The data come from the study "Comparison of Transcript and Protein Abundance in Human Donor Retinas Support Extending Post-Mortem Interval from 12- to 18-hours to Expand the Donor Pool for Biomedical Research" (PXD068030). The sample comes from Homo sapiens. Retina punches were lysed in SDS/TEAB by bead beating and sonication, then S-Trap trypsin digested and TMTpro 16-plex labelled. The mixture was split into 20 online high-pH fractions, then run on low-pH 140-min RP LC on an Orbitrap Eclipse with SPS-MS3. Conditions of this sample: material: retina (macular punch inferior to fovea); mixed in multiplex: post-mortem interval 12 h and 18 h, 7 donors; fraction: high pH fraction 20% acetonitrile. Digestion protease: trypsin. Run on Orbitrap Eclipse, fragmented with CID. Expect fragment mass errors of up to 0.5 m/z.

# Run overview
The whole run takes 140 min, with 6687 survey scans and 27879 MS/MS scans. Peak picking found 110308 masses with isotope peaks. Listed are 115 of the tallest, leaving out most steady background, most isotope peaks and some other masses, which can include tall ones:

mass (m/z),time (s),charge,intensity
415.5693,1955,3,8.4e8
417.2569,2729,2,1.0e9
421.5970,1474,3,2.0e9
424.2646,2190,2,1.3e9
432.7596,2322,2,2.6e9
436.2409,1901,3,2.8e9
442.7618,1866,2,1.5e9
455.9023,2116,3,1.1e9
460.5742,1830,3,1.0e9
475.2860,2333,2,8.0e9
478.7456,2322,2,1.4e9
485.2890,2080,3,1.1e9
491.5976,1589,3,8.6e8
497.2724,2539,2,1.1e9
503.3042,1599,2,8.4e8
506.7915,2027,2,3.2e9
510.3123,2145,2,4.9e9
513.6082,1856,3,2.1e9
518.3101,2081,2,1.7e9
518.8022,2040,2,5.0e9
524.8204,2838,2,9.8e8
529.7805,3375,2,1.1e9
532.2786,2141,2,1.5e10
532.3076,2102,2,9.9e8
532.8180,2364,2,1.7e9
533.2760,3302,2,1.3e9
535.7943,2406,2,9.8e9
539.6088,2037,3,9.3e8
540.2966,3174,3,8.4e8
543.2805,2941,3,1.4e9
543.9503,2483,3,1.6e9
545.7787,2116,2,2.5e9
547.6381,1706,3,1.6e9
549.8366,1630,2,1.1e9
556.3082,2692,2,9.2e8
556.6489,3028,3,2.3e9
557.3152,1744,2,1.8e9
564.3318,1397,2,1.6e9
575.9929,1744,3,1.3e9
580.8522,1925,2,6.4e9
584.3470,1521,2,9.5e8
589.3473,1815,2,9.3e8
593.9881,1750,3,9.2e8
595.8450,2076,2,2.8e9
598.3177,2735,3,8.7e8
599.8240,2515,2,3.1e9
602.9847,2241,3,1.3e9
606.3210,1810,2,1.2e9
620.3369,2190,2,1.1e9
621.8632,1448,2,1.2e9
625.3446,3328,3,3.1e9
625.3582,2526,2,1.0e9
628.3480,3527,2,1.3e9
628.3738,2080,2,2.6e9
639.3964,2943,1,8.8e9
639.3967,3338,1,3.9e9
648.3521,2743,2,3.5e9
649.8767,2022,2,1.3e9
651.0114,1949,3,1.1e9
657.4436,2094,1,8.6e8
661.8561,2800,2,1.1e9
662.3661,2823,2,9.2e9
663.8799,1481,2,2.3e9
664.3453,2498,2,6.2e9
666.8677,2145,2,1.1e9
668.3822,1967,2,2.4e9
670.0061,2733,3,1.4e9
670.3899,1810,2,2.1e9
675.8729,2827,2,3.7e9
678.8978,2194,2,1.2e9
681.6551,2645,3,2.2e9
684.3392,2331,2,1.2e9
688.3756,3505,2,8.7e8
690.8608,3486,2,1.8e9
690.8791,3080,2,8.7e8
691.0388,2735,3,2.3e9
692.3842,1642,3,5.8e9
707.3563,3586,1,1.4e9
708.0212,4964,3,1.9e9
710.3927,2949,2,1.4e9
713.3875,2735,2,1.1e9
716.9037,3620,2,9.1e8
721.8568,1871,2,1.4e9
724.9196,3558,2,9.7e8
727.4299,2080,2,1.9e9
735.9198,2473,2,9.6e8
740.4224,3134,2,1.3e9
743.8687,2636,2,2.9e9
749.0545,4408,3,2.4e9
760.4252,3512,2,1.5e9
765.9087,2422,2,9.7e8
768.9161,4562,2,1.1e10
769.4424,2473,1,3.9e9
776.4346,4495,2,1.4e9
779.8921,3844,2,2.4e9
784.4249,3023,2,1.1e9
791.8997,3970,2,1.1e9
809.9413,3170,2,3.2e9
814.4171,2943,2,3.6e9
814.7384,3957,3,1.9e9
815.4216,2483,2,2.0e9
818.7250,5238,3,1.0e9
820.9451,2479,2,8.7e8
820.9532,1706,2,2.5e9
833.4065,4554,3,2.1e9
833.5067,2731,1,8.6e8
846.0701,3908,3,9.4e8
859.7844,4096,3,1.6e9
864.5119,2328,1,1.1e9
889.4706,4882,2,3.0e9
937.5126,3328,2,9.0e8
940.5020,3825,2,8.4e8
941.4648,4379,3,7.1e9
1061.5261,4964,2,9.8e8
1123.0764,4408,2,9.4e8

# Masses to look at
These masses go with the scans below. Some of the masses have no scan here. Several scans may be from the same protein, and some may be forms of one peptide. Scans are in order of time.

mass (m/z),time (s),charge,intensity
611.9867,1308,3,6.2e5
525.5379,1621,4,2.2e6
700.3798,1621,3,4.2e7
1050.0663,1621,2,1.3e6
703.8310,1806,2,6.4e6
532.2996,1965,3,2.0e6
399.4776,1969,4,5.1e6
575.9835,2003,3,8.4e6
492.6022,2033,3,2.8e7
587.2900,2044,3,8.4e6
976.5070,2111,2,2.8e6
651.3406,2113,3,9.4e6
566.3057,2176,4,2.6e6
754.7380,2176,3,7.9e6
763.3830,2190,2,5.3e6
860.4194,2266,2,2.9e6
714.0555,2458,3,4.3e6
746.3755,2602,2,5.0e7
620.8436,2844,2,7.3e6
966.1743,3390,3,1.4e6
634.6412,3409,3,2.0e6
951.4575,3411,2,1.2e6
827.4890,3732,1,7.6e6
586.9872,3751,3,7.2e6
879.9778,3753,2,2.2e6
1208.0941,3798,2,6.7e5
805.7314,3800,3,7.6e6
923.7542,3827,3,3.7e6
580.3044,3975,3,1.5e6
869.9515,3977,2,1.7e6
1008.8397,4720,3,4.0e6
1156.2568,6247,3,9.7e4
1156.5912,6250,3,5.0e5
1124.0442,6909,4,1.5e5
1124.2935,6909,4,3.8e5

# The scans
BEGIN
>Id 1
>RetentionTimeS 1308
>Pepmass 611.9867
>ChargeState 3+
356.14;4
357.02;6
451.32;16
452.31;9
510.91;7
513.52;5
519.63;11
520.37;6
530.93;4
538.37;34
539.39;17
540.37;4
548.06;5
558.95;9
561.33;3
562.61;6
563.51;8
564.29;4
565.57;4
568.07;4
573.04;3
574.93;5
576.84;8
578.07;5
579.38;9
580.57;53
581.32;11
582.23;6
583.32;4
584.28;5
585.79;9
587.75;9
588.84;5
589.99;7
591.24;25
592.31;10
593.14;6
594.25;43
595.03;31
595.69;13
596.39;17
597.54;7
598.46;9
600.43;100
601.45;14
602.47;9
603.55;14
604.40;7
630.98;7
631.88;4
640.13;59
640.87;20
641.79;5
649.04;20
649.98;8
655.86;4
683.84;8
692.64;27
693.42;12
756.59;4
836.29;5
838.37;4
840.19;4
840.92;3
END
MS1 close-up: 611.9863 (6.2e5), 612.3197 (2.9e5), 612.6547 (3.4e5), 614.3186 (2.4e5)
Ranking:
1. (tmtpro)-SSDNQSGGSTASK(tmtpro) (firm)
Source protein: ATP-dependent RNA helicase DDX3X (DDX3X, O00571)
Assigned peaks:
| m/z | ion |
|---|---|
| 451.32 | y1 |
| 519.63 | b8 2+ |
| 520.37 | y2-H2O |
| 538.37 | y2 |
| 594.25 | b3 |
| 640.13 | b11-H2O 2+ |
| 649.04 | b11 2+ |
| 692.64 | b12 2+ |

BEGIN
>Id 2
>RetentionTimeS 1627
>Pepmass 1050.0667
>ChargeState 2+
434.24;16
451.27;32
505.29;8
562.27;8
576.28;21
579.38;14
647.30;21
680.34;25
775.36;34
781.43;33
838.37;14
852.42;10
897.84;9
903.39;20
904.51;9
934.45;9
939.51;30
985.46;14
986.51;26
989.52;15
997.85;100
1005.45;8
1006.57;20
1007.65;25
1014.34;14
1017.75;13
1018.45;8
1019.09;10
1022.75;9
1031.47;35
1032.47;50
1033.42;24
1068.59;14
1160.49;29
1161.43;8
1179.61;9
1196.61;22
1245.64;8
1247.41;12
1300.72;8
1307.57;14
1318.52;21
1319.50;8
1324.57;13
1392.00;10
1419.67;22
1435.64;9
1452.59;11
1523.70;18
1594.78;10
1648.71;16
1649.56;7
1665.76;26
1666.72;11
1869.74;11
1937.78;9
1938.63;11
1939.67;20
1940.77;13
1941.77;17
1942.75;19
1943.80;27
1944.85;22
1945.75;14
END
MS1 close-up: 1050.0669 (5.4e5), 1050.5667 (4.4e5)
Ranking:
1. (tmtpro)-EAAAQQQESATTQK(tmtpro) (firm)
Source protein: Rhodopsin (RHO, P08100)
Assigned peaks:
| m/z | ion |
|---|---|
| 434.24 | b1 or y1-NH3 |
| 451.27 | y1 |
| 505.29 | b2 |
| 562.27 | y2-NH3 |
| 576.28 | b3 |
| 579.38 | y2 |
| 647.30 | b4 |
| 680.34 | y3 |
| 775.36 | b5 |
| 781.43 | y4 |
| 852.42 | y5 |
| 903.39 | b6 |
| 904.51 | b6 13C |
| 939.51 | y6 |
| 1031.47 | b7 |
| 1068.59 | y7 |
| 1160.49 | b8 |
| 1161.43 | b8 13C |
| 1196.61 | y8 |
| 1247.41 | b9 |
| 1307.57 | y9-NH3 |
| 1318.52 | b10 |
| 1319.50 | b10 13C |
| 1324.57 | y9 |
| 1419.67 | b11 |
| 1435.64 | y10-NH3 |
| 1452.59 | y10 |
| 1523.70 | y11 |
| 1594.78 | y12 |
| 1648.71 | b13 |
| 1649.56 | b13 13C |
| 1665.76 | y13 |
| 1666.72 | y13 13C |

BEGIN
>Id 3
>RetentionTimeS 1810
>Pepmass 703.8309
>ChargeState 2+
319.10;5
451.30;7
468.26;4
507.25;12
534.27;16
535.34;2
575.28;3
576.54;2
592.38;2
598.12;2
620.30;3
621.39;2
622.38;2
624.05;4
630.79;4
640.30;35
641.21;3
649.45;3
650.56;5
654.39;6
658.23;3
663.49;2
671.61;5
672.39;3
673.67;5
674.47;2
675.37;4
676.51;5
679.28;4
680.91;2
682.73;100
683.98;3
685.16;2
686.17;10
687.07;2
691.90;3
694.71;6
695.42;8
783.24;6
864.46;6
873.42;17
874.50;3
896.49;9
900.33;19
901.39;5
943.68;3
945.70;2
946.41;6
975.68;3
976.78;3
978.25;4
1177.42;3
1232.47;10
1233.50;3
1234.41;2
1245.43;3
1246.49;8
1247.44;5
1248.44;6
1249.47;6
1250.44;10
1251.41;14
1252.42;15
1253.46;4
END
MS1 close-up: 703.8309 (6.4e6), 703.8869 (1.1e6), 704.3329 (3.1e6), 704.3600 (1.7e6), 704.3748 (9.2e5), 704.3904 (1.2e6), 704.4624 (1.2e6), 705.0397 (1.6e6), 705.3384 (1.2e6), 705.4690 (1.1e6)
Ranking:
1. (tmtpro)-SDLYSSC(cam)DR (good)
Source protein: RNA binding motif protein, X-linked-like-1 (RBMXL1, Q96E39)
Assigned peaks:
| m/z | ion |
|---|---|
| 507.25 | b2 |
| 592.38 | a3 |
| 620.30 | b3 |
| 624.05 | y5 |
| 783.24 | b4 |
| 900.33 | y7 |
| 901.39 | y7 13C |
| 1232.47 | b8 |
| 1233.50 | b8 13C |

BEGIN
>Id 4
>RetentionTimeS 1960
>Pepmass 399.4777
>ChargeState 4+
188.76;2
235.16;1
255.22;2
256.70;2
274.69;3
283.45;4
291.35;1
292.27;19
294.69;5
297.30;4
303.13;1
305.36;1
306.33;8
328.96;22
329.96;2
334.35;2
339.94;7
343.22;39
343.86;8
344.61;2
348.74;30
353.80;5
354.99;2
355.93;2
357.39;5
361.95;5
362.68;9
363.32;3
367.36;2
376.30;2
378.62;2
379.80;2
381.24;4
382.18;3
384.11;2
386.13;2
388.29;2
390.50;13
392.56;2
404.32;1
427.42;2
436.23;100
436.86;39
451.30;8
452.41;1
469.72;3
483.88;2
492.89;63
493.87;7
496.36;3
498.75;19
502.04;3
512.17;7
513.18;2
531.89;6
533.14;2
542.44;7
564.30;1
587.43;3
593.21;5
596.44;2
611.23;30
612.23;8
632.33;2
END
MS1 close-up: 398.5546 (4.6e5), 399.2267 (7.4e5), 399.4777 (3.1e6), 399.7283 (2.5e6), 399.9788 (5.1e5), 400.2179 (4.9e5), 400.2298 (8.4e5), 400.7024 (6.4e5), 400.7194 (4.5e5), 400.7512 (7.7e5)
Ranking:
1. TSHGEVISVPHK(tmtpro) (firm)
Source protein: Metaxin-1 (MTX1, Q13505)
Assigned peaks:
| m/z | ion |
|---|---|
| 306.33 | b6 2+ |
| 328.96 | y6 3+ |
| 343.22 | y3 2+ |
| 362.68 | b7 2+ |
| 436.23 | y5 2+ |
| 451.30 | y1 |
| 452.41 | y1 13C |
| 492.89 | y6 2+ |
| 498.75 | y11 3+ |
| 512.17 | b5 |
| 513.18 | b5 13C |
| 542.44 | y7 2+ |
| 611.23 | b6 |
| 612.23 | b6 13C |

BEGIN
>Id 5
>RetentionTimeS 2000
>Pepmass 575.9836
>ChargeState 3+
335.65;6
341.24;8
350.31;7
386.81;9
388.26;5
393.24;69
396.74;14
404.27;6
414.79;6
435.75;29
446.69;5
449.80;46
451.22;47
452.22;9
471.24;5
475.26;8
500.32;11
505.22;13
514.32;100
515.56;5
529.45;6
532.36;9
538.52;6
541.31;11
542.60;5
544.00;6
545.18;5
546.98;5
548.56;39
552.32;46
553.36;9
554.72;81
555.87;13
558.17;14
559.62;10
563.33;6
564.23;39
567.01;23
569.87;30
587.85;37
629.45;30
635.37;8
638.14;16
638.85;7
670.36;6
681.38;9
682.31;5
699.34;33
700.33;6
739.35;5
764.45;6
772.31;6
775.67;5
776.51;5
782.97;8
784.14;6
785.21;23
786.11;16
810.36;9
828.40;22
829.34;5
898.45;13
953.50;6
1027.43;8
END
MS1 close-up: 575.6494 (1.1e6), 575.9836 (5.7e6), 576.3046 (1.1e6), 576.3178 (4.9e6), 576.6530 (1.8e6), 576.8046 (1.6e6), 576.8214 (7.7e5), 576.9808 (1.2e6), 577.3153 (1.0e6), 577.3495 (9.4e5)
Ranking:
1. (tmtpro)-VHEDIEM(ox)TK(tmtpro) (firm)
Source protein: Excitatory amino acid transporter 2 (SLC1A2, P43004)
Assigned peaks:
| m/z | ion |
|---|---|
| 335.65 | b3 2+ |
| 350.31 | y3 2+ |
| 393.24 | b4 2+ |
| 404.27 | b1 |
| 414.79 | y4 2+ |
| 449.80 | b5 2+ |
| 451.22 | y1 |
| 452.22 | y1 13C |
| 471.24 | y5 2+ |
| 505.22 | b6-H2O 2+ |
| 514.32 | b6 2+ |
| 541.31 | b2 |
| 552.32 | y2 |
| 553.36 | y2 13C |
| 587.85 | b7 2+ |
| 629.45 | b8-H2O 2+ |
| 638.14 | b8 2+ |
| 670.36 | b3 |
| 681.38 | y3-H2O |
| 699.34 | y3 |
| 700.33 | y3 13C |
| 810.36 | y4-H2O |
| 828.40 | y4 |
| 829.34 | y4 13C |
| 898.45 | b5 |
| 1027.43 | b6 |

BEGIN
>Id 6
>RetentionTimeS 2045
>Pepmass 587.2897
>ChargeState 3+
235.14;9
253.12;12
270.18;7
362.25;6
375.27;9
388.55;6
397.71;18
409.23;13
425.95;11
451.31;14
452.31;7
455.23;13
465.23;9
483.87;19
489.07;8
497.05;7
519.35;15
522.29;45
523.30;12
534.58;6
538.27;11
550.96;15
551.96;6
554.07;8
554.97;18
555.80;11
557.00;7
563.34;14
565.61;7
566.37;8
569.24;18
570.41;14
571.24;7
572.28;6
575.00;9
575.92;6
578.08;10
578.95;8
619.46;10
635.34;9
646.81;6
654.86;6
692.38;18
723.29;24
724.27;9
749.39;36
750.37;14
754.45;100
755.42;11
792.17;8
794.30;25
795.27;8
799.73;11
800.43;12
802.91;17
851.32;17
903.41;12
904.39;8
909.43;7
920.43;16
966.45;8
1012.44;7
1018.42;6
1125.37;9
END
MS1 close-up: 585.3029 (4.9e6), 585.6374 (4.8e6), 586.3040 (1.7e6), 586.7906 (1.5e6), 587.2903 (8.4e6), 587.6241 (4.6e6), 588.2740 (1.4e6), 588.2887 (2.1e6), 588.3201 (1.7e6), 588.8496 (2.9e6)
Ranking:
1. (tmtpro)-C(cam)EEAGC(cam)GGLLRPH (firm)
Source protein: NAD-dependent protein deacylase sirtuin-5, mitochondrial (SIRT5, Q9NXA8)
Assigned peaks:
| m/z | ion |
|---|---|
| 253.12 | y2 |
| 375.27 | y7 2+ |
| 409.23 | y3 |
| 455.23 | y8 2+ |
| 465.23 | b1 |
| 483.87 | y9 2+ |
| 519.35 | y10 2+ |
| 522.29 | y4 |
| 523.30 | y4 13C |
| 563.34 | b8 2+ |
| 566.37 | a2 |
| 635.34 | y5 |
| 692.38 | y6 |
| 723.29 | b3 |
| 724.27 | b3 13C |
| 749.39 | y7 |
| 750.37 | y7 13C |
| 754.45 | b11 2+ |
| 794.30 | b4 |
| 795.27 | b4 13C |
| 802.91 | b12 2+ |
| 851.32 | b5 |
| 909.43 | y8 |
| 966.45 | y9 |
| 1125.37 | b8 |

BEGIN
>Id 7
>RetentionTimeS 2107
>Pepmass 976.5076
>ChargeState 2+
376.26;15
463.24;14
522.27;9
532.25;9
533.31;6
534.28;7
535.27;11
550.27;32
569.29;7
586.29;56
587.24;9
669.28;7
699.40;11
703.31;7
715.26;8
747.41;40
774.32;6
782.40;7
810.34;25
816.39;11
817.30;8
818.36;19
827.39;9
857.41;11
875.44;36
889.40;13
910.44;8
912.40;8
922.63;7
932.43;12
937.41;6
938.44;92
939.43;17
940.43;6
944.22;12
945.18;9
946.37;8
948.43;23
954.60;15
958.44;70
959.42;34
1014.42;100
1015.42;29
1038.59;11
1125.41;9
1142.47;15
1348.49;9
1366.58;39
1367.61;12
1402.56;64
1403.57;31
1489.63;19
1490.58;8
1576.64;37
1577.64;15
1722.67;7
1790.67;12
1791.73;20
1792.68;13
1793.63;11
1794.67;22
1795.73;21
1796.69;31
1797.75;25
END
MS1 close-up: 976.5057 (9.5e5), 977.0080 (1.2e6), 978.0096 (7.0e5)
Ranking:
1. (tmtpro)-ASSPYQPTTEPVSQR (firm)
Source protein: CKLF-like MARVEL transmembrane domain-containing protein 4 (CMTM4, Q8IZR5)
Assigned peaks:
| m/z | ion |
|---|---|
| 376.26 | b1 |
| 463.24 | b2 |
| 522.27 | a3 |
| 532.25 | b3-H2O |
| 550.27 | b3 |
| 569.29 | y5-NH3 |
| 586.29 | y5 |
| 587.24 | y5 13C |
| 715.26 | y6 |
| 782.40 | a5 |
| 810.34 | b5 |
| 816.39 | y7 |
| 817.30 | y7 13C |
| 910.44 | a6 |
| 938.44 | b6 |
| 939.43 | b6 13C |
| 1014.42 | y9 |
| 1015.42 | y9 13C |
| 1125.41 | y10-NH3 |
| 1142.47 | y10 |
| 1348.49 | b10-H2O |
| 1366.58 | b10 |
| 1367.61 | b10 13C |
| 1402.56 | y12 |
| 1403.57 | y12 13C |
| 1489.63 | y13 |
| 1490.58 | y13 13C |
| 1576.64 | y14 |
| 1577.64 | y14 13C |

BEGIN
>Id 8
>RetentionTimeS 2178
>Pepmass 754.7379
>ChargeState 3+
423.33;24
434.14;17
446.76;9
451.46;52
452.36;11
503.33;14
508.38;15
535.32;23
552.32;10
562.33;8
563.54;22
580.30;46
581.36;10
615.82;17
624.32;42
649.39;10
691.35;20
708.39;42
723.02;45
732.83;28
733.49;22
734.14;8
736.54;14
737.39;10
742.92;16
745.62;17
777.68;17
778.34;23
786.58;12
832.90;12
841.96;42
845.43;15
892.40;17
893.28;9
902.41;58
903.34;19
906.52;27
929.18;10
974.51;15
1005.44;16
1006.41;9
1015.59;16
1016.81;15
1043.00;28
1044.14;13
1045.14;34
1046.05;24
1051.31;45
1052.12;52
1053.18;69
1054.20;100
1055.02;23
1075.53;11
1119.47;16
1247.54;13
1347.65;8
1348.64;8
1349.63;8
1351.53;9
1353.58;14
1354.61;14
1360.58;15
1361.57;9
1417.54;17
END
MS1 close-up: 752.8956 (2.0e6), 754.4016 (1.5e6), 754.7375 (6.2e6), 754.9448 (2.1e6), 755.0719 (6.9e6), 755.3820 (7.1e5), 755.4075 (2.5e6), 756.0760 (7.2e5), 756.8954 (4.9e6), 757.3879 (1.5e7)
Ranking:
1. (tmtpro)-TENENLNQIGHQEK(tmtpro) (firm)
Source protein: Metabotropic glycine receptor (GPR158, Q5T848)
Assigned peaks:
| m/z | ion |
|---|---|
| 423.33 | y4 2+ |
| 451.46 | y1 |
| 452.36 | y1 13C |
| 508.38 | y6 2+ |
| 535.32 | b2 |
| 562.33 | y2-H2O |
| 580.30 | y2 |
| 581.36 | y2 13C |
| 624.32 | b8 2+ |
| 649.39 | b3 |
| 691.35 | y3-NH3 |
| 708.39 | y3 |
| 742.92 | y10 2+ |
| 778.34 | b4 |
| 832.90 | b12-H2O 2+ |
| 841.96 | b12 2+ |
| 845.43 | y4 |
| 892.40 | b5 |
| 893.28 | b5 13C |
| 902.41 | y5 |
| 903.34 | y5 13C |
| 906.52 | b13 2+ |
| 929.18 | y13 2+ |
| 1005.44 | b6 |
| 1006.41 | b6 13C |
| 1015.59 | y6 |
| 1119.47 | b7 |
| 1247.54 | b8 |
| 1360.58 | b9 |
| 1361.57 | b9 13C |

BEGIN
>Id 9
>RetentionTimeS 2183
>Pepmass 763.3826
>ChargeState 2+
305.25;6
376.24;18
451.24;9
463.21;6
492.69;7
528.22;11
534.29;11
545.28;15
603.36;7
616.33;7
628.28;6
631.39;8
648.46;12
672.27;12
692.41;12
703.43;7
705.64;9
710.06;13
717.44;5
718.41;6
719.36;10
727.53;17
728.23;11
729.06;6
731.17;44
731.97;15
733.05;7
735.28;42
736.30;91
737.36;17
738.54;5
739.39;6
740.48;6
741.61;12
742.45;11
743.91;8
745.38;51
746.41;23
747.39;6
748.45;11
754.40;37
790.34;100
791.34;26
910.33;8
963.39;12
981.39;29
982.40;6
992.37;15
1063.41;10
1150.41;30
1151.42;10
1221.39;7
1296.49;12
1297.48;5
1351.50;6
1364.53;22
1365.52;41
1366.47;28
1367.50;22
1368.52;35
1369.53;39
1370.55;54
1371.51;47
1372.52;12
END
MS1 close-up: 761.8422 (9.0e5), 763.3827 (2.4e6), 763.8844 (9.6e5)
Ranking:
1. (tmtpro)-ASASDSSAPWSR (firm)
Source protein: Metabotropic glycine receptor (GPR158, Q5T848)
Assigned peaks:
| m/z | ion |
|---|---|
| 376.24 | b1 |
| 463.21 | b2 |
| 528.22 | y4-NH3 |
| 534.29 | b3 |
| 545.28 | y4 |
| 603.36 | b4-H2O |
| 616.33 | y5 |
| 703.43 | y6 |
| 718.41 | b5-H2O |
| 736.30 | b5 |
| 737.36 | b5 13C |
| 754.40 | precursor-H2O 2+ |
| 790.34 | y7 |
| 791.34 | y7 13C |
| 910.33 | b7 |
| 963.39 | b8-H2O |
| 981.39 | b8 |
| 982.40 | b8 13C |
| 992.37 | y9 |
| 1063.41 | y10 |
| 1150.41 | y11 |
| 1151.42 | y11 13C |
| 1351.50 | b11 |

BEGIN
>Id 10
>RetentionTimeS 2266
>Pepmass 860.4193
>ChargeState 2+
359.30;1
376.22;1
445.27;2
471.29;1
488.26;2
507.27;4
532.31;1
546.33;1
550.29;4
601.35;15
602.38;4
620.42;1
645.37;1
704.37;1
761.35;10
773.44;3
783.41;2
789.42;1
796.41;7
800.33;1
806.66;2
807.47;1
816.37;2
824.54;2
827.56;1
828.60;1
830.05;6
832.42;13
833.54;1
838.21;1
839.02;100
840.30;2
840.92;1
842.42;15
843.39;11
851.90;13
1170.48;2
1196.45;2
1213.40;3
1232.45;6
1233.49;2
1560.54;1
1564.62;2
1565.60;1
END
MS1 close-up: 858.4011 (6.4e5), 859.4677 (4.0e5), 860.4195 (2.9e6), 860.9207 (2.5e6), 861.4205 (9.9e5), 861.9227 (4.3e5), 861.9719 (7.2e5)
Ranking: unknown

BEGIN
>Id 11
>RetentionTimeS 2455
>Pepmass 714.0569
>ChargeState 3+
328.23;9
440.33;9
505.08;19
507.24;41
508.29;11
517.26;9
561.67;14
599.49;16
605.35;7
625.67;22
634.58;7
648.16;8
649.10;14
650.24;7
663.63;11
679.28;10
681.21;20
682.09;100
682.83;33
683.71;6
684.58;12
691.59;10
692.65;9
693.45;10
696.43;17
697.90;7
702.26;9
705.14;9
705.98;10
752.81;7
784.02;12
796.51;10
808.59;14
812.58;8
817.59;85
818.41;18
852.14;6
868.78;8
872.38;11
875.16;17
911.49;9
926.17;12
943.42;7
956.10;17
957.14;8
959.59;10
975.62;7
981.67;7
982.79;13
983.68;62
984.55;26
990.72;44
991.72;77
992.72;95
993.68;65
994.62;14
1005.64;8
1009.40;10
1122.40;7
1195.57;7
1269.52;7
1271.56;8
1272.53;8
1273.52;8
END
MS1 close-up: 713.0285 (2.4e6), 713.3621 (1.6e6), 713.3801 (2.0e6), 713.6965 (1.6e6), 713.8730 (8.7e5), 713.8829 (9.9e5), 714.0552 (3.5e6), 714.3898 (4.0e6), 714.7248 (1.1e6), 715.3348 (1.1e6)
Ranking:
1. (tmtpro)-SN(deam)EK(tmtpro)EQLQGLNDR (firm)
Source protein: Neurofilament medium polypeptide (NEFM, P07197)
Assigned peaks:
| m/z | ion |
|---|---|
| 507.24 | b2 |
| 508.29 | b2 13C |
| 517.26 | y4 |
| 599.49 | b5 2+ |
| 663.63 | b6 2+ |
| 702.26 | y6 |
| 752.81 | y10 2+ |
| 784.02 | b8 2+ |
| 808.59 | y11-H2O 2+ |
| 812.58 | b9 2+ |
| 817.59 | y11 2+ |
| 875.16 | y12 2+ |
| 926.17 | b11 2+ |
| 943.42 | y8 |
| 983.68 | b12 2+ |

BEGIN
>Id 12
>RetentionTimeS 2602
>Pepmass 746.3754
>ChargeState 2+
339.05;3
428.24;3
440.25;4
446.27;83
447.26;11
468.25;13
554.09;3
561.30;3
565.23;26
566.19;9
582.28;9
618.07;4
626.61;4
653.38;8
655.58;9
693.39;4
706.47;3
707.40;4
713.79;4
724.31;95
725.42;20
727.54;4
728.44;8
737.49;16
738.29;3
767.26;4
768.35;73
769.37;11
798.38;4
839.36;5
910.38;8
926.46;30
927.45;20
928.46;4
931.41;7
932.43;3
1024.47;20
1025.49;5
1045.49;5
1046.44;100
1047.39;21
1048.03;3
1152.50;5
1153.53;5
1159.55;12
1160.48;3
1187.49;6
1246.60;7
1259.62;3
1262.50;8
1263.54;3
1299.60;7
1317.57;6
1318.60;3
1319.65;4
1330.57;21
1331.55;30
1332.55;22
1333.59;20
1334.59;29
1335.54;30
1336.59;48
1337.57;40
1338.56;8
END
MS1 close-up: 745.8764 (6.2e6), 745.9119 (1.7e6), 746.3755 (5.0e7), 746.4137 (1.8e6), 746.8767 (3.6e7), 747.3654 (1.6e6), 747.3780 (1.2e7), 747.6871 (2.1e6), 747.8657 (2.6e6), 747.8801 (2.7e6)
Ranking:
1. (tmtpro)-YNADYDLSAR (firm)
Source protein: Metaxin-1 (MTX1, Q13505)
Assigned peaks:
| m/z | ion |
|---|---|
| 428.24 | y4-H2O |
| 440.25 | a1 |
| 446.27 | y4 |
| 447.26 | y4 13C |
| 468.25 | b1 |
| 561.30 | y5 |
| 565.23 | b2-NH3 |
| 566.19 | b2-NH3 13C |
| 582.28 | b2 |
| 653.38 | b3 |
| 706.47 | y6-H2O |
| 707.40 | y6-NH3 |
| 724.31 | y6 |
| 725.42 | y6 13C |
| 737.49 | precursor-H2O 2+ |
| 768.35 | b4 |
| 769.37 | b4 13C |
| 839.36 | y7 |
| 910.38 | y8 |
| 931.41 | b5 |
| 932.43 | b5 13C |
| 1024.47 | y9 |
| 1025.49 | y9 13C |
| 1046.44 | b6 |
| 1047.39 | b6 13C |
| 1159.55 | b7 |
| 1160.48 | b7 13C |
| 1246.60 | b8 |
| 1299.60 | b9-H2O |
| 1317.57 | b9 |
| 1318.60 | b9 13C |

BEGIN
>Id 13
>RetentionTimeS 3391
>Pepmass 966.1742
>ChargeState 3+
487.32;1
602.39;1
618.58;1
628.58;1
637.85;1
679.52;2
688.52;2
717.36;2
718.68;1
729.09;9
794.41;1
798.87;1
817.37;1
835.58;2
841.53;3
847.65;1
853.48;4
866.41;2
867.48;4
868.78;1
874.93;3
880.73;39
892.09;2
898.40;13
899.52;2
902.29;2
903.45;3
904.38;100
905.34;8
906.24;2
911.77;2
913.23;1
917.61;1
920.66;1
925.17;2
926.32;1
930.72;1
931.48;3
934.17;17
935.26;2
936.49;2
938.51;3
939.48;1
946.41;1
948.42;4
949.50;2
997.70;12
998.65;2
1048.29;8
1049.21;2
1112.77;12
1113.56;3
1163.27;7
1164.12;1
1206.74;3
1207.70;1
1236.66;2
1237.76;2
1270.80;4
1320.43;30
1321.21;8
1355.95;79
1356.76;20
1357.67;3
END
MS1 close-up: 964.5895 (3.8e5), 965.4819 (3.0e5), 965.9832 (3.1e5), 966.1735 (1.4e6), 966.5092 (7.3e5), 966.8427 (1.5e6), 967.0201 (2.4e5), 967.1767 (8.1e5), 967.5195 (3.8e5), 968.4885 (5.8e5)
Ranking:
1. (tmtpro)-NPLGDDEASATVSK(tmtpro)TETSQVAPA (good)
Source protein: Rhodopsin (RHO, P08100)
Assigned peaks:
| m/z | ion |
|---|---|
| 679.52 | b11-H2O 2+ |
| 729.09 | b12-H2O 2+ |
| 898.40 | b6-H2O |
| 903.45 | y9 |
| 997.70 | b14 2+ |
| 1048.29 | b15 2+ |
| 1112.77 | b16 2+ |
| 1163.27 | b17 2+ |
| 1206.74 | b18 2+ |
| 1270.80 | b19 2+ |
| 1320.43 | b20 2+ |
| 1355.95 | b21 2+ |

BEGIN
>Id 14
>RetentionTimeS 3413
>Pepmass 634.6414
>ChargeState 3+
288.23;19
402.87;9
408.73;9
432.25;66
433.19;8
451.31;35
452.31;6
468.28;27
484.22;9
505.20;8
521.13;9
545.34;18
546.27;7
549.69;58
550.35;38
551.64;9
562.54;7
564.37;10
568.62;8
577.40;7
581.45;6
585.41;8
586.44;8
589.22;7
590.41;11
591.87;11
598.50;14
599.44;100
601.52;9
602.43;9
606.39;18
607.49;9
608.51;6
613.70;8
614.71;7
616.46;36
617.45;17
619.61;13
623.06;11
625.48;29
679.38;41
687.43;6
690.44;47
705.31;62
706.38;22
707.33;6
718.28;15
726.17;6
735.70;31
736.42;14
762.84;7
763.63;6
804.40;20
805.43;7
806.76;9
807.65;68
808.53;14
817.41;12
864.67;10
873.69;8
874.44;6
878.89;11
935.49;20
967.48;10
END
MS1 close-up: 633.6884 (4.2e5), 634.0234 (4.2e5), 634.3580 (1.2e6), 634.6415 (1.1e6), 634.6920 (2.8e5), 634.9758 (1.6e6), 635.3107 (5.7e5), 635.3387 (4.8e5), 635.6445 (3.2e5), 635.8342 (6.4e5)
Ranking:
1. (tmtpro)-DVSEEAYVC(cam)LPC(cam)R (firm)
Source protein: Metabotropic glycine receptor (GPR158, Q5T848)
Assigned peaks:
| m/z | ion |
|---|---|
| 402.87 | y6 2+ |
| 432.25 | y3 |
| 433.19 | y3 13C |
| 468.28 | b6 2+ |
| 484.22 | y7 2+ |
| 545.34 | y4 |
| 546.27 | y4 13C |
| 549.69 | b7 2+ |
| 590.41 | b8-H2O 2+ |
| 599.44 | b8 2+ |
| 606.39 | b3 |
| 607.49 | b3 13C |
| 679.38 | b9 2+ |
| 687.43 | y5-H2O |
| 705.31 | y5 |
| 706.38 | y5 13C |
| 735.70 | b10 2+ |
| 804.40 | y6 |
| 805.43 | y6 13C |
| 864.67 | b12 2+ |
| 935.49 | b6 |
| 967.48 | y7 |

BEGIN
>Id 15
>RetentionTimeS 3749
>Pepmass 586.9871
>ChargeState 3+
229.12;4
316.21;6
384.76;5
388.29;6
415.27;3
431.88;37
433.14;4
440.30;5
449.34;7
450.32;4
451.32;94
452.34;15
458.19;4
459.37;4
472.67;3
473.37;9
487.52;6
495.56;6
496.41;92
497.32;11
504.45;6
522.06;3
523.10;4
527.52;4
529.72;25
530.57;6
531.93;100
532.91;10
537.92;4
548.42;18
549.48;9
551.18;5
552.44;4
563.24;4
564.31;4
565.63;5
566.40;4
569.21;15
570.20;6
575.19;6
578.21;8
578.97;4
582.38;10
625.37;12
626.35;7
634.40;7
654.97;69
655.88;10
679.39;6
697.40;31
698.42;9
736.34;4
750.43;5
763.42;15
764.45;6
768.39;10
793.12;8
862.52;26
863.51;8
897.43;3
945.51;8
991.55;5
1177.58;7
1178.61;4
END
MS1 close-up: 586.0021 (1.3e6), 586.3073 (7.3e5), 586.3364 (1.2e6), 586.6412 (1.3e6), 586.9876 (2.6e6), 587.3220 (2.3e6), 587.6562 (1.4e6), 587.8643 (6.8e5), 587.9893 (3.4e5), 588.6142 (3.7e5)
Ranking:
1. (tmtpro)-SIEEVEADMK(tmtpro) (firm)
Source protein: Coiled-coil domain-containing protein 22 (CCDC22, O60826)
Assigned peaks:
| m/z | ion |
|---|---|
| 384.76 | y4 2+ |
| 431.88 | b5 2+ |
| 449.34 | y5 2+ |
| 451.32 | y1 |
| 452.34 | y1 13C |
| 496.41 | b6 2+ |
| 531.93 | b7 2+ |
| 563.24 | y7 2+ |
| 564.31 | y2-H2O |
| 582.38 | y2 |
| 634.40 | b3 |
| 654.97 | b9 2+ |
| 679.39 | y3-H2O |
| 697.40 | y3 |
| 698.42 | y3 13C |
| 750.43 | y4-H2O |
| 763.42 | b4 |
| 764.45 | b4 13C |
| 768.39 | y4 |
| 862.52 | b5 |
| 863.51 | b5 13C |
| 897.43 | y5 |
| 991.55 | b6 |
| 1177.58 | b8 |
| 1178.61 | b8 13C |

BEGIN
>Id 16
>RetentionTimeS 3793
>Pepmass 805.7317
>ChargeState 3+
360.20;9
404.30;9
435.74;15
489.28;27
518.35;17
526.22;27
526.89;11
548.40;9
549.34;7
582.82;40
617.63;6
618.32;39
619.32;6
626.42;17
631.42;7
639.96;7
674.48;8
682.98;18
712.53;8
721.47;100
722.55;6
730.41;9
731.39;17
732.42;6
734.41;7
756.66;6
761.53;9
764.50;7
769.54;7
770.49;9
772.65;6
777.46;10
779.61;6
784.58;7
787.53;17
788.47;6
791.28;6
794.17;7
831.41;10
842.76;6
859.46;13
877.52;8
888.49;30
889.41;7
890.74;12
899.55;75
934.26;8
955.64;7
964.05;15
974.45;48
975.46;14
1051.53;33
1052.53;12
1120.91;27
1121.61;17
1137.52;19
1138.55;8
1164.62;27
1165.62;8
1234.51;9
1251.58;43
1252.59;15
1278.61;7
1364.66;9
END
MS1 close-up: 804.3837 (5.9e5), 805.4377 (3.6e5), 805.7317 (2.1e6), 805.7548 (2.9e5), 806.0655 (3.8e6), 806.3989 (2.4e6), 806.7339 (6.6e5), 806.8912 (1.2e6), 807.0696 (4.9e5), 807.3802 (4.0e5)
Ranking:
1. (tmtpro)-VNPDTGYINYDQLEENAR (firm)
Source protein: Serine hydroxymethyltransferase, cytosolic (SHMT1, P34896)
Assigned peaks:
| m/z | ion |
|---|---|
| 360.20 | y3 |
| 404.30 | b1 |
| 489.28 | y4 |
| 518.35 | b2 |
| 582.82 | b8 2+ |
| 618.32 | y5 |
| 619.32 | y5 13C |
| 626.42 | y10 2+ |
| 639.96 | b9 2+ |
| 682.98 | y11 2+ |
| 721.47 | b10 2+ |
| 730.41 | b4 |
| 731.39 | y6 |
| 732.42 | y6 13C |
| 764.50 | y12 2+ |
| 831.41 | b5 |
| 859.46 | y7 |
| 888.49 | b6 |
| 889.41 | b6 13C |
| 899.55 | b13 2+ |
| 964.05 | b14 2+ |
| 974.45 | y8 |
| 975.46 | y8 13C |
| 1051.53 | b7 |
| 1052.53 | b7 13C |
| 1120.91 | b17 2+ |
| 1137.52 | y9 |
| 1138.55 | y9 13C |
| 1164.62 | b8 |
| 1165.62 | b8 13C |
| 1234.51 | y10-NH3 |
| 1251.58 | y10 |
| 1252.59 | y10 13C |
| 1278.61 | b9 |
| 1364.66 | y11 |

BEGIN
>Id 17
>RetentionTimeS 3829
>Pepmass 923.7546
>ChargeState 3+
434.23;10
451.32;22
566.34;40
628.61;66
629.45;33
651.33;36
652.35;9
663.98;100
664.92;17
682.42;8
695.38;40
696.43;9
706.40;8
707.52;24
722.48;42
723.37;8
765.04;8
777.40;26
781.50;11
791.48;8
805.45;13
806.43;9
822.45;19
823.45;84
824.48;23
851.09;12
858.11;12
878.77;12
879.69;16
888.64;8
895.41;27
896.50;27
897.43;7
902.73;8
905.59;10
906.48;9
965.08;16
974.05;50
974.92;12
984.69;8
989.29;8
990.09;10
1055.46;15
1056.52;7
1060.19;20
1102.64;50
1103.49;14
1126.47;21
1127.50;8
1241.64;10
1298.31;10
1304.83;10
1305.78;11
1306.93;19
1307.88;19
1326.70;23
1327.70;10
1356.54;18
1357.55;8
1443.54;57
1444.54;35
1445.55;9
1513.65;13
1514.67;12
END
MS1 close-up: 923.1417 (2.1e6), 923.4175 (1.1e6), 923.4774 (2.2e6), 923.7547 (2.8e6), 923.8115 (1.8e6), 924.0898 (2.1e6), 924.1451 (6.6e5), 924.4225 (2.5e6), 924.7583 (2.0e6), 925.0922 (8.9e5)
Ranking:
1. (tmtpro)-EGC(cam)PFC(cam)ADDSPC(cam)FVQEDK(tmtpro) (firm)
Source protein: Metabotropic glycine receptor (GPR158, Q5T848)
Assigned peaks:
| m/z | ion |
|---|---|
| 434.23 | b1 |
| 451.32 | y1 |
| 566.34 | y2 |
| 651.33 | b3 |
| 652.35 | b3 13C |
| 663.98 | y8 2+ |
| 695.38 | y3 |
| 696.43 | y3 13C |
| 707.52 | y9 2+ |
| 722.48 | b10 2+ |
| 765.04 | y10 2+ |
| 805.45 | y4-H2O |
| 822.45 | y11 2+ |
| 823.45 | y4 |
| 824.48 | y4 13C |
| 851.09 | b12 2+ |
| 858.11 | y12 2+ |
| 895.41 | b5 |
| 965.08 | b14-H2O 2+ |
| 974.05 | b14 2+ |
| 1055.46 | b6 |
| 1056.52 | b6 13C |
| 1060.19 | y15 2+ |
| 1102.64 | b16 2+ |
| 1126.47 | b7 |
| 1127.50 | b7 13C |
| 1241.64 | b8 |
| 1326.70 | y8 |
| 1327.70 | y8 13C |
| 1356.54 | b9 |
| 1357.55 | b9 13C |
| 1443.54 | b10 |
| 1444.54 | b10 13C |

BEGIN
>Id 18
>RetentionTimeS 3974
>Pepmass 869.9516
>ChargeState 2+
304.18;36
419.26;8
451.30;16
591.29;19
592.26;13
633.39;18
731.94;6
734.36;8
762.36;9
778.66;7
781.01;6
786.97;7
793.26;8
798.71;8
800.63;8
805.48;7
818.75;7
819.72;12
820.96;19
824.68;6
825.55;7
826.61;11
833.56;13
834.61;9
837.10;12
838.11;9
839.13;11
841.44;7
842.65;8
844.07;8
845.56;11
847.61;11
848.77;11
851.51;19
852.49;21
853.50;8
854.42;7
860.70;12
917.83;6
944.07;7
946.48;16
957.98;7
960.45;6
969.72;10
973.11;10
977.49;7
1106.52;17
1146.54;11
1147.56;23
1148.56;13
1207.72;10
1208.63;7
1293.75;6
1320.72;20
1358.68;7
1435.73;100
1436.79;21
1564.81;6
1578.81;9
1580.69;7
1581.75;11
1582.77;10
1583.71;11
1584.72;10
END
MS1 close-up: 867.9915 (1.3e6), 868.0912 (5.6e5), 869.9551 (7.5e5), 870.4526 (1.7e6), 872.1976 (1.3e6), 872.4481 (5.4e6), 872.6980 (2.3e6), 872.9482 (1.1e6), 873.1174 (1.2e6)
Ranking:
1. (tmtpro)-NVDEAINFIN(deam)ER (firm)
Source protein: Aldehyde dehydrogenase family 3 member A2 (ALDH3A2, P51648)
Assigned peaks:
| m/z | ion |
|---|---|
| 304.18 | y2 |
| 419.26 | b1 or y3 |
| 633.39 | b3 |
| 734.36 | a4 |
| 762.36 | b4 |
| 793.26 | y6 |
| 805.48 | a5 |
| 833.56 | b5 |
| 834.61 | b5 13C |
| 946.48 | b6 |
| 960.45 | y8-NH3 |
| 977.49 | y8 |
| 1106.52 | y9 |
| 1207.72 | b8 |
| 1208.63 | b8 13C |
| 1320.72 | b9 or y11 |
| 1435.73 | b10 |
| 1436.79 | b10 13C |
| 1564.81 | b11 |

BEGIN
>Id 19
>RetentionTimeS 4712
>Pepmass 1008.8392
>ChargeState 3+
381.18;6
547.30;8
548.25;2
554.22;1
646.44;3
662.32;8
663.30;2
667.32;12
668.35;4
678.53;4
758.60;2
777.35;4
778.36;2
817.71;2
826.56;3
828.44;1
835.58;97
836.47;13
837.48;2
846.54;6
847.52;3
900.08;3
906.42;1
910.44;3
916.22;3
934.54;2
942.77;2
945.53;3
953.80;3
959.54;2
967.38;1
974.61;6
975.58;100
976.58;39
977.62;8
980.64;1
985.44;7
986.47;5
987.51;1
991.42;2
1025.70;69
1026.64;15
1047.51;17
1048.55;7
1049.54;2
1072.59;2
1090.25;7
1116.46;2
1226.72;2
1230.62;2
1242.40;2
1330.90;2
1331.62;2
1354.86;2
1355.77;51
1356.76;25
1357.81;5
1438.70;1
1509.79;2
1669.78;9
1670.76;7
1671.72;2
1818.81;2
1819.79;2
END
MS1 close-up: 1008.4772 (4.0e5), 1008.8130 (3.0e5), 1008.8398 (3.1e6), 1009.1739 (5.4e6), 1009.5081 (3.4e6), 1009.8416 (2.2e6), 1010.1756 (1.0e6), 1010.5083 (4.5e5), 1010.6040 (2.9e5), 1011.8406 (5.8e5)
Ranking:
1. (tmtpro)-LLDSLEPPGEPGPSTNIPEN(deam)DTVDGR (good)
Source protein: Protein TFG (TFG, Q92734)
Assigned peaks:
| m/z | ion |
|---|---|
| 547.30 | y5 |
| 548.25 | y5 13C |
| 646.44 | b3 |
| 662.32 | y6 |
| 663.30 | y6 13C |
| 758.60 | y14 2+ |
| 777.35 | y7 |
| 778.36 | y7 13C |
| 826.56 | y16-H2O 2+ |
| 835.58 | y16 2+ |
| 846.54 | b5 |
| 900.08 | y17 2+ |
| 906.42 | y8 |
| 975.58 | b6 |
| 976.58 | b6 13C |
| 985.44 | y9-H2O |
| 1025.70 | y20 2+ |
| 1072.59 | b7 |
| 1090.25 | y21 2+ |
| 1116.46 | y10 |
| 1226.72 | b9 |
| 1230.62 | y11 |
| 1331.62 | y12 |
| 1355.77 | b10 |
| 1356.76 | b10 13C |
| 1509.79 | b12 |
| 1669.78 | y16 |
| 1670.76 | y16 13C |

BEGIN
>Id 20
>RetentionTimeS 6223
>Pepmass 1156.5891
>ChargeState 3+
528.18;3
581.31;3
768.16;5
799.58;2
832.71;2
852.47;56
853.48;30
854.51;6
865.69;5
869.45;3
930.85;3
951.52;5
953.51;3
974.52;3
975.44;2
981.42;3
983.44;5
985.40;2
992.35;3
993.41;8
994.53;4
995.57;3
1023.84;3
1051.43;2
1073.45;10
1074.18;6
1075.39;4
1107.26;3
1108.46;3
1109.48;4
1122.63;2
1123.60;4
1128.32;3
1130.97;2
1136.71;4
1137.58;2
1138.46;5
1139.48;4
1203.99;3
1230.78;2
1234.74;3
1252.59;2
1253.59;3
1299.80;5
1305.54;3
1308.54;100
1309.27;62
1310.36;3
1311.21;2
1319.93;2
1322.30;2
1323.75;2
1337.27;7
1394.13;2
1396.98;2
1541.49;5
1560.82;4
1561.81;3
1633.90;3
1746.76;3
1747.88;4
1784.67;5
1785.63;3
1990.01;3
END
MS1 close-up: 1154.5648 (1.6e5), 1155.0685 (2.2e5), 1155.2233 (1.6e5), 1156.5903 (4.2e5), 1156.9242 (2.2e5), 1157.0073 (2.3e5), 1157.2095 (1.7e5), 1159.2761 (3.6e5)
Ranking:
1. (tmtpro)-LQEQEEEELQ(deam)SVLEGVADGQVPPSAIDPR (tentative)
2. (tmtpro)-LQEQEEEELQSVLEGVADGQ(deam)VPPSAIDPR (speculative)
Source protein: DNA polymerase delta catalytic subunit (POLD1, P28340), if the peptide is right
Assigned peaks for the first candidate:
| m/z | ion |
|---|---|
| 852.47 | y8 |
| 853.48 | y8 13C |
| 951.52 | y9 |
| 1073.45 | b16 2+ |
| 1136.71 | y11 |
| 1137.58 | y11 13C |
| 1308.54 | b21 2+ |
| 1541.49 | b26 2+ |
| 1747.88 | b12 |
| 1990.01 | b14 |

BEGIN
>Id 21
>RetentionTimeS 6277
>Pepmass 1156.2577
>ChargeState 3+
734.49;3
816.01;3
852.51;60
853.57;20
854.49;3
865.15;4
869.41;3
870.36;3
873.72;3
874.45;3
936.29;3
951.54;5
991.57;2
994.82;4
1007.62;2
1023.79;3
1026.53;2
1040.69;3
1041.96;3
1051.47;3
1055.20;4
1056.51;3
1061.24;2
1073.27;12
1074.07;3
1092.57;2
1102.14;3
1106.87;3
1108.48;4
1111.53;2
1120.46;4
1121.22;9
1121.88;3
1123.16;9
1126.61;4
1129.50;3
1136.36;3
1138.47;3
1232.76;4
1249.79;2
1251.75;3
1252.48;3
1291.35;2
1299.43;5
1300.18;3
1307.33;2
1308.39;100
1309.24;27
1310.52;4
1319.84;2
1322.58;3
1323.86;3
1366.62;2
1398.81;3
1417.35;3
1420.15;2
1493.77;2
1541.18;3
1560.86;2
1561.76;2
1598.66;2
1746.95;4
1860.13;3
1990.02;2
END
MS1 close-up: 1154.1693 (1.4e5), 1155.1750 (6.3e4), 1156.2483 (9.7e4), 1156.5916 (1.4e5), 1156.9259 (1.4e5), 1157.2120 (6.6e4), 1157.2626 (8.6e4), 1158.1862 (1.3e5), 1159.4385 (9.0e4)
Ranking:
1. (tmtpro)-LQEQEEEELQSVLEGVADGQVPPSAIDPR (good)
Source protein: DNA polymerase delta catalytic subunit (POLD1, P28340)
Assigned peaks:
| m/z | ion |
|---|---|
| 852.51 | y8 |
| 853.57 | y8 13C |
| 951.54 | y9 |
| 1073.27 | b16 2+ |
| 1251.75 | y12 |
| 1308.39 | b21 2+ |
| 1560.86 | b10 |
| 1561.76 | b10 13C |
| 1746.95 | b12 |
| 1860.13 | b13 |

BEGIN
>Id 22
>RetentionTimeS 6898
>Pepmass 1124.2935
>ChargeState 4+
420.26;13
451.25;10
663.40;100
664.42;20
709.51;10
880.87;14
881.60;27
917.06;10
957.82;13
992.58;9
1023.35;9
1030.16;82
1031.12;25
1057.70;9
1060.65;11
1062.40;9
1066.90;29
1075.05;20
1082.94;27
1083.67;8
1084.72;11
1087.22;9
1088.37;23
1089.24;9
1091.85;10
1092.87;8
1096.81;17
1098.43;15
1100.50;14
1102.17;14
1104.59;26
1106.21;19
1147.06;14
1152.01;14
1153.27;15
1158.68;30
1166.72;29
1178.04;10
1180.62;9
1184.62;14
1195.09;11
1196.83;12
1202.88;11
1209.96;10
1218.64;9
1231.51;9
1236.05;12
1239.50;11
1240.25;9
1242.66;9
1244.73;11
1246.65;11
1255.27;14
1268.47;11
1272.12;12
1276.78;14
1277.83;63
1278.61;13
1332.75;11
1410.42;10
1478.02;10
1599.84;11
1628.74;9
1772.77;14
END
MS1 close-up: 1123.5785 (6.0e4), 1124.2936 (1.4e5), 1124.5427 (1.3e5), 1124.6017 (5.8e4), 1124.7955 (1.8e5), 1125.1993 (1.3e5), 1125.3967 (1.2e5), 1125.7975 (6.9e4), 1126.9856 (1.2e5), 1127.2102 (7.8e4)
Ranking:
1. (tmtpro)-DPPPFEGMEIDEVANINDM(ox)DEYIELLYEDIPDK(tmtpro) picked at isotope +1 (tentative)
2. (tmtpro)-DPPPFEGM(ox)EIDEVANINDMDEYIELLYEDIPDK(tmtpro) picked at isotope +1 (speculative)
Source protein: Kinesin-associated protein 3 (KIFAP3, Q92845), if the peptide is right
Assigned peaks for the first candidate:
| m/z | ion |
|---|---|
| 420.26 | b1 |
| 451.25 | y1 |
| 663.40 | y3 |
| 664.42 | y3 13C |
| 1030.16 | b16 2+ |
| 1087.22 | b17 2+ |
| 1478.02 | b23 2+ |

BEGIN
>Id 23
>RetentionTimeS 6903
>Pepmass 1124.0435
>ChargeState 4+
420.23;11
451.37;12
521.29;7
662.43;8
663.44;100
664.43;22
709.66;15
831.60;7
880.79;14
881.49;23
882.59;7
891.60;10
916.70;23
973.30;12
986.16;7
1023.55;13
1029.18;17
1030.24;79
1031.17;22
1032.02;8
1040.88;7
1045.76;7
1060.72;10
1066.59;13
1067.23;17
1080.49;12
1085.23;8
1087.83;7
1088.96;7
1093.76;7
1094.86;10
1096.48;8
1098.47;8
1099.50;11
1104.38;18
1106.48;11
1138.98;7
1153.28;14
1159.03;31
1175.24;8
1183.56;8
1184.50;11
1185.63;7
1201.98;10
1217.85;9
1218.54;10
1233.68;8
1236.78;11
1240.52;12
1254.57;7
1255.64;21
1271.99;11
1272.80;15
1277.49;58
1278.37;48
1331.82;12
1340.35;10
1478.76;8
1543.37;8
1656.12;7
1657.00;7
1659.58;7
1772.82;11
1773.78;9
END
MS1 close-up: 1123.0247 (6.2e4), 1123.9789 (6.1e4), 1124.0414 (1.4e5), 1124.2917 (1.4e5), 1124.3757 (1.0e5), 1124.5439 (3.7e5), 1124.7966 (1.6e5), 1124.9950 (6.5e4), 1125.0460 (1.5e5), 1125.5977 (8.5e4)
Ranking:
1. (tmtpro)-DPPPFEGMEIDEVANINDM(ox)DEYIELLYEDIPDK(tmtpro) (good)
Source protein: Kinesin-associated protein 3 (KIFAP3, Q92845)
Assigned peaks:
| m/z | ion |
|---|---|
| 420.23 | b1 |
| 451.37 | y1 |
| 663.44 | y3 |
| 664.43 | y3 13C |
| 831.60 | b12 2+ |
| 891.60 | y5 |
| 916.70 | b14 2+ |
| 1030.24 | b16 2+ |
| 1183.56 | y7 |
| 1217.85 | y17 2+ or b19 2+ |
| 1331.82 | y19 2+ |
| 1340.35 | b21 2+ |
| 1656.12 | b26 2+ |

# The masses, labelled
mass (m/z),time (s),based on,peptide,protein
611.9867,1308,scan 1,(tmtpro)-SSDNQSGGSTASK(tmtpro),DDX3X
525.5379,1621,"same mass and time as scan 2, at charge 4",(tmtpro)-EAAAQQQESATTQK(tmtpro),RHO
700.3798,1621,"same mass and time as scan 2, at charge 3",(tmtpro)-EAAAQQQESATTQK(tmtpro),RHO
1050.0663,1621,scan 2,(tmtpro)-EAAAQQQESATTQK(tmtpro),RHO
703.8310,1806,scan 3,(tmtpro)-SDLYSSC(cam)DR,RBMXL1
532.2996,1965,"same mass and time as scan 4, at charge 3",TSHGEVISVPHK(tmtpro),MTX1
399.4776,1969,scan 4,TSHGEVISVPHK(tmtpro),MTX1
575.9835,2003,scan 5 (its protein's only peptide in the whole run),(tmtpro)-VHEDIEM(ox)TK(tmtpro),SLC1A2 (rests on one peptide)
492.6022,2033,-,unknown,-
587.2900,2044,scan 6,(tmtpro)-C(cam)EEAGC(cam)GGLLRPH,SIRT5
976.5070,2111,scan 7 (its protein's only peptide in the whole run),(tmtpro)-ASSPYQPTTEPVSQR,CMTM4 (rests on one peptide)
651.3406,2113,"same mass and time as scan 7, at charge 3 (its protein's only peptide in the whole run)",(tmtpro)-ASSPYQPTTEPVSQR,CMTM4 (rests on one peptide)
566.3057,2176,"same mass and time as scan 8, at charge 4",(tmtpro)-TENENLNQIGHQEK(tmtpro),GPR158
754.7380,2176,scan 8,(tmtpro)-TENENLNQIGHQEK(tmtpro),GPR158
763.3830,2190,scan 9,(tmtpro)-ASASDSSAPWSR,GPR158
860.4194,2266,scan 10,unknown,-
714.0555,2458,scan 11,(tmtpro)-SN(deam)EK(tmtpro)EQLQGLNDR,NEFM
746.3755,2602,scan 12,(tmtpro)-YNADYDLSAR,MTX1
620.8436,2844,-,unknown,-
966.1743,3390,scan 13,(tmtpro)-NPLGDDEASATVSK(tmtpro)TETSQVAPA,RHO
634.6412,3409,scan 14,(tmtpro)-DVSEEAYVC(cam)LPC(cam)R,GPR158
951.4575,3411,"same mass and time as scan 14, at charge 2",(tmtpro)-DVSEEAYVC(cam)LPC(cam)R,GPR158
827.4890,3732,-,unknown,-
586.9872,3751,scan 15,(tmtpro)-SIEEVEADMK(tmtpro),CCDC22
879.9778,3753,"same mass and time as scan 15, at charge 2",(tmtpro)-SIEEVEADMK(tmtpro),CCDC22
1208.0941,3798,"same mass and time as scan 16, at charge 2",(tmtpro)-VNPDTGYINYDQLEENAR,SHMT1
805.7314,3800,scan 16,(tmtpro)-VNPDTGYINYDQLEENAR,SHMT1
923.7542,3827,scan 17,(tmtpro)-EGC(cam)PFC(cam)ADDSPC(cam)FVQEDK(tmtpro),GPR158
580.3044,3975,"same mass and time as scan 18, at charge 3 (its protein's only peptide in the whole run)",(tmtpro)-NVDEAINFIN(deam)ER,ALDH3A2 (rests on one peptide)
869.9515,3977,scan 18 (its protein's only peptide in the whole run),(tmtpro)-NVDEAINFIN(deam)ER,ALDH3A2 (rests on one peptide)
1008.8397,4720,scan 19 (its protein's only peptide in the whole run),(tmtpro)-LLDSLEPPGEPGPSTNIPEN(deam)DTVDGR,TFG (rests on one peptide)
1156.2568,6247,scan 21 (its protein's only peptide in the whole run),(tmtpro)-LQEQEEEELQSVLEGVADGQVPPSAIDPR,POLD1 (rests on one peptide)
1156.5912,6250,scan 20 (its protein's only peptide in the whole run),(tmtpro)-LQEQEEEELQ(deam)SVLEGVADGQVPPSAIDPR (only a guess),"POLD1, if the peptide is right (rests on one peptide)"
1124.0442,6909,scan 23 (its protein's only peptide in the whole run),(tmtpro)-DPPPFEGMEIDEVANINDM(ox)DEYIELLYEDIPDK(tmtpro),KIFAP3 (rests on one peptide)
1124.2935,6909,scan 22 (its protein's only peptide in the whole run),(tmtpro)-DPPPFEGMEIDEVANINDM(ox)DEYIELLYEDIPDK(tmtpro) picked at isotope +1 (only a guess),"KIFAP3, if the peptide is right (rests on one peptide)"

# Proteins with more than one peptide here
- Scans 2 and 13: 2 peptides of Rhodopsin (RHO, P08100). These scans cover residues 232-245 and 326-348 of its 348 residues.
- Scans 4 and 12: 2 peptides of Metaxin-1 (MTX1, Q13505). These scans cover residues 207-218 and 228-237 of its 466 residues.
- Scans 8, 9, 14 and 17: 4 peptides of Metabotropic glycine receptor (GPR158, Q5T848). These scans cover residues 52-63, 384-414 and 1129-1142 of its 1215 residues.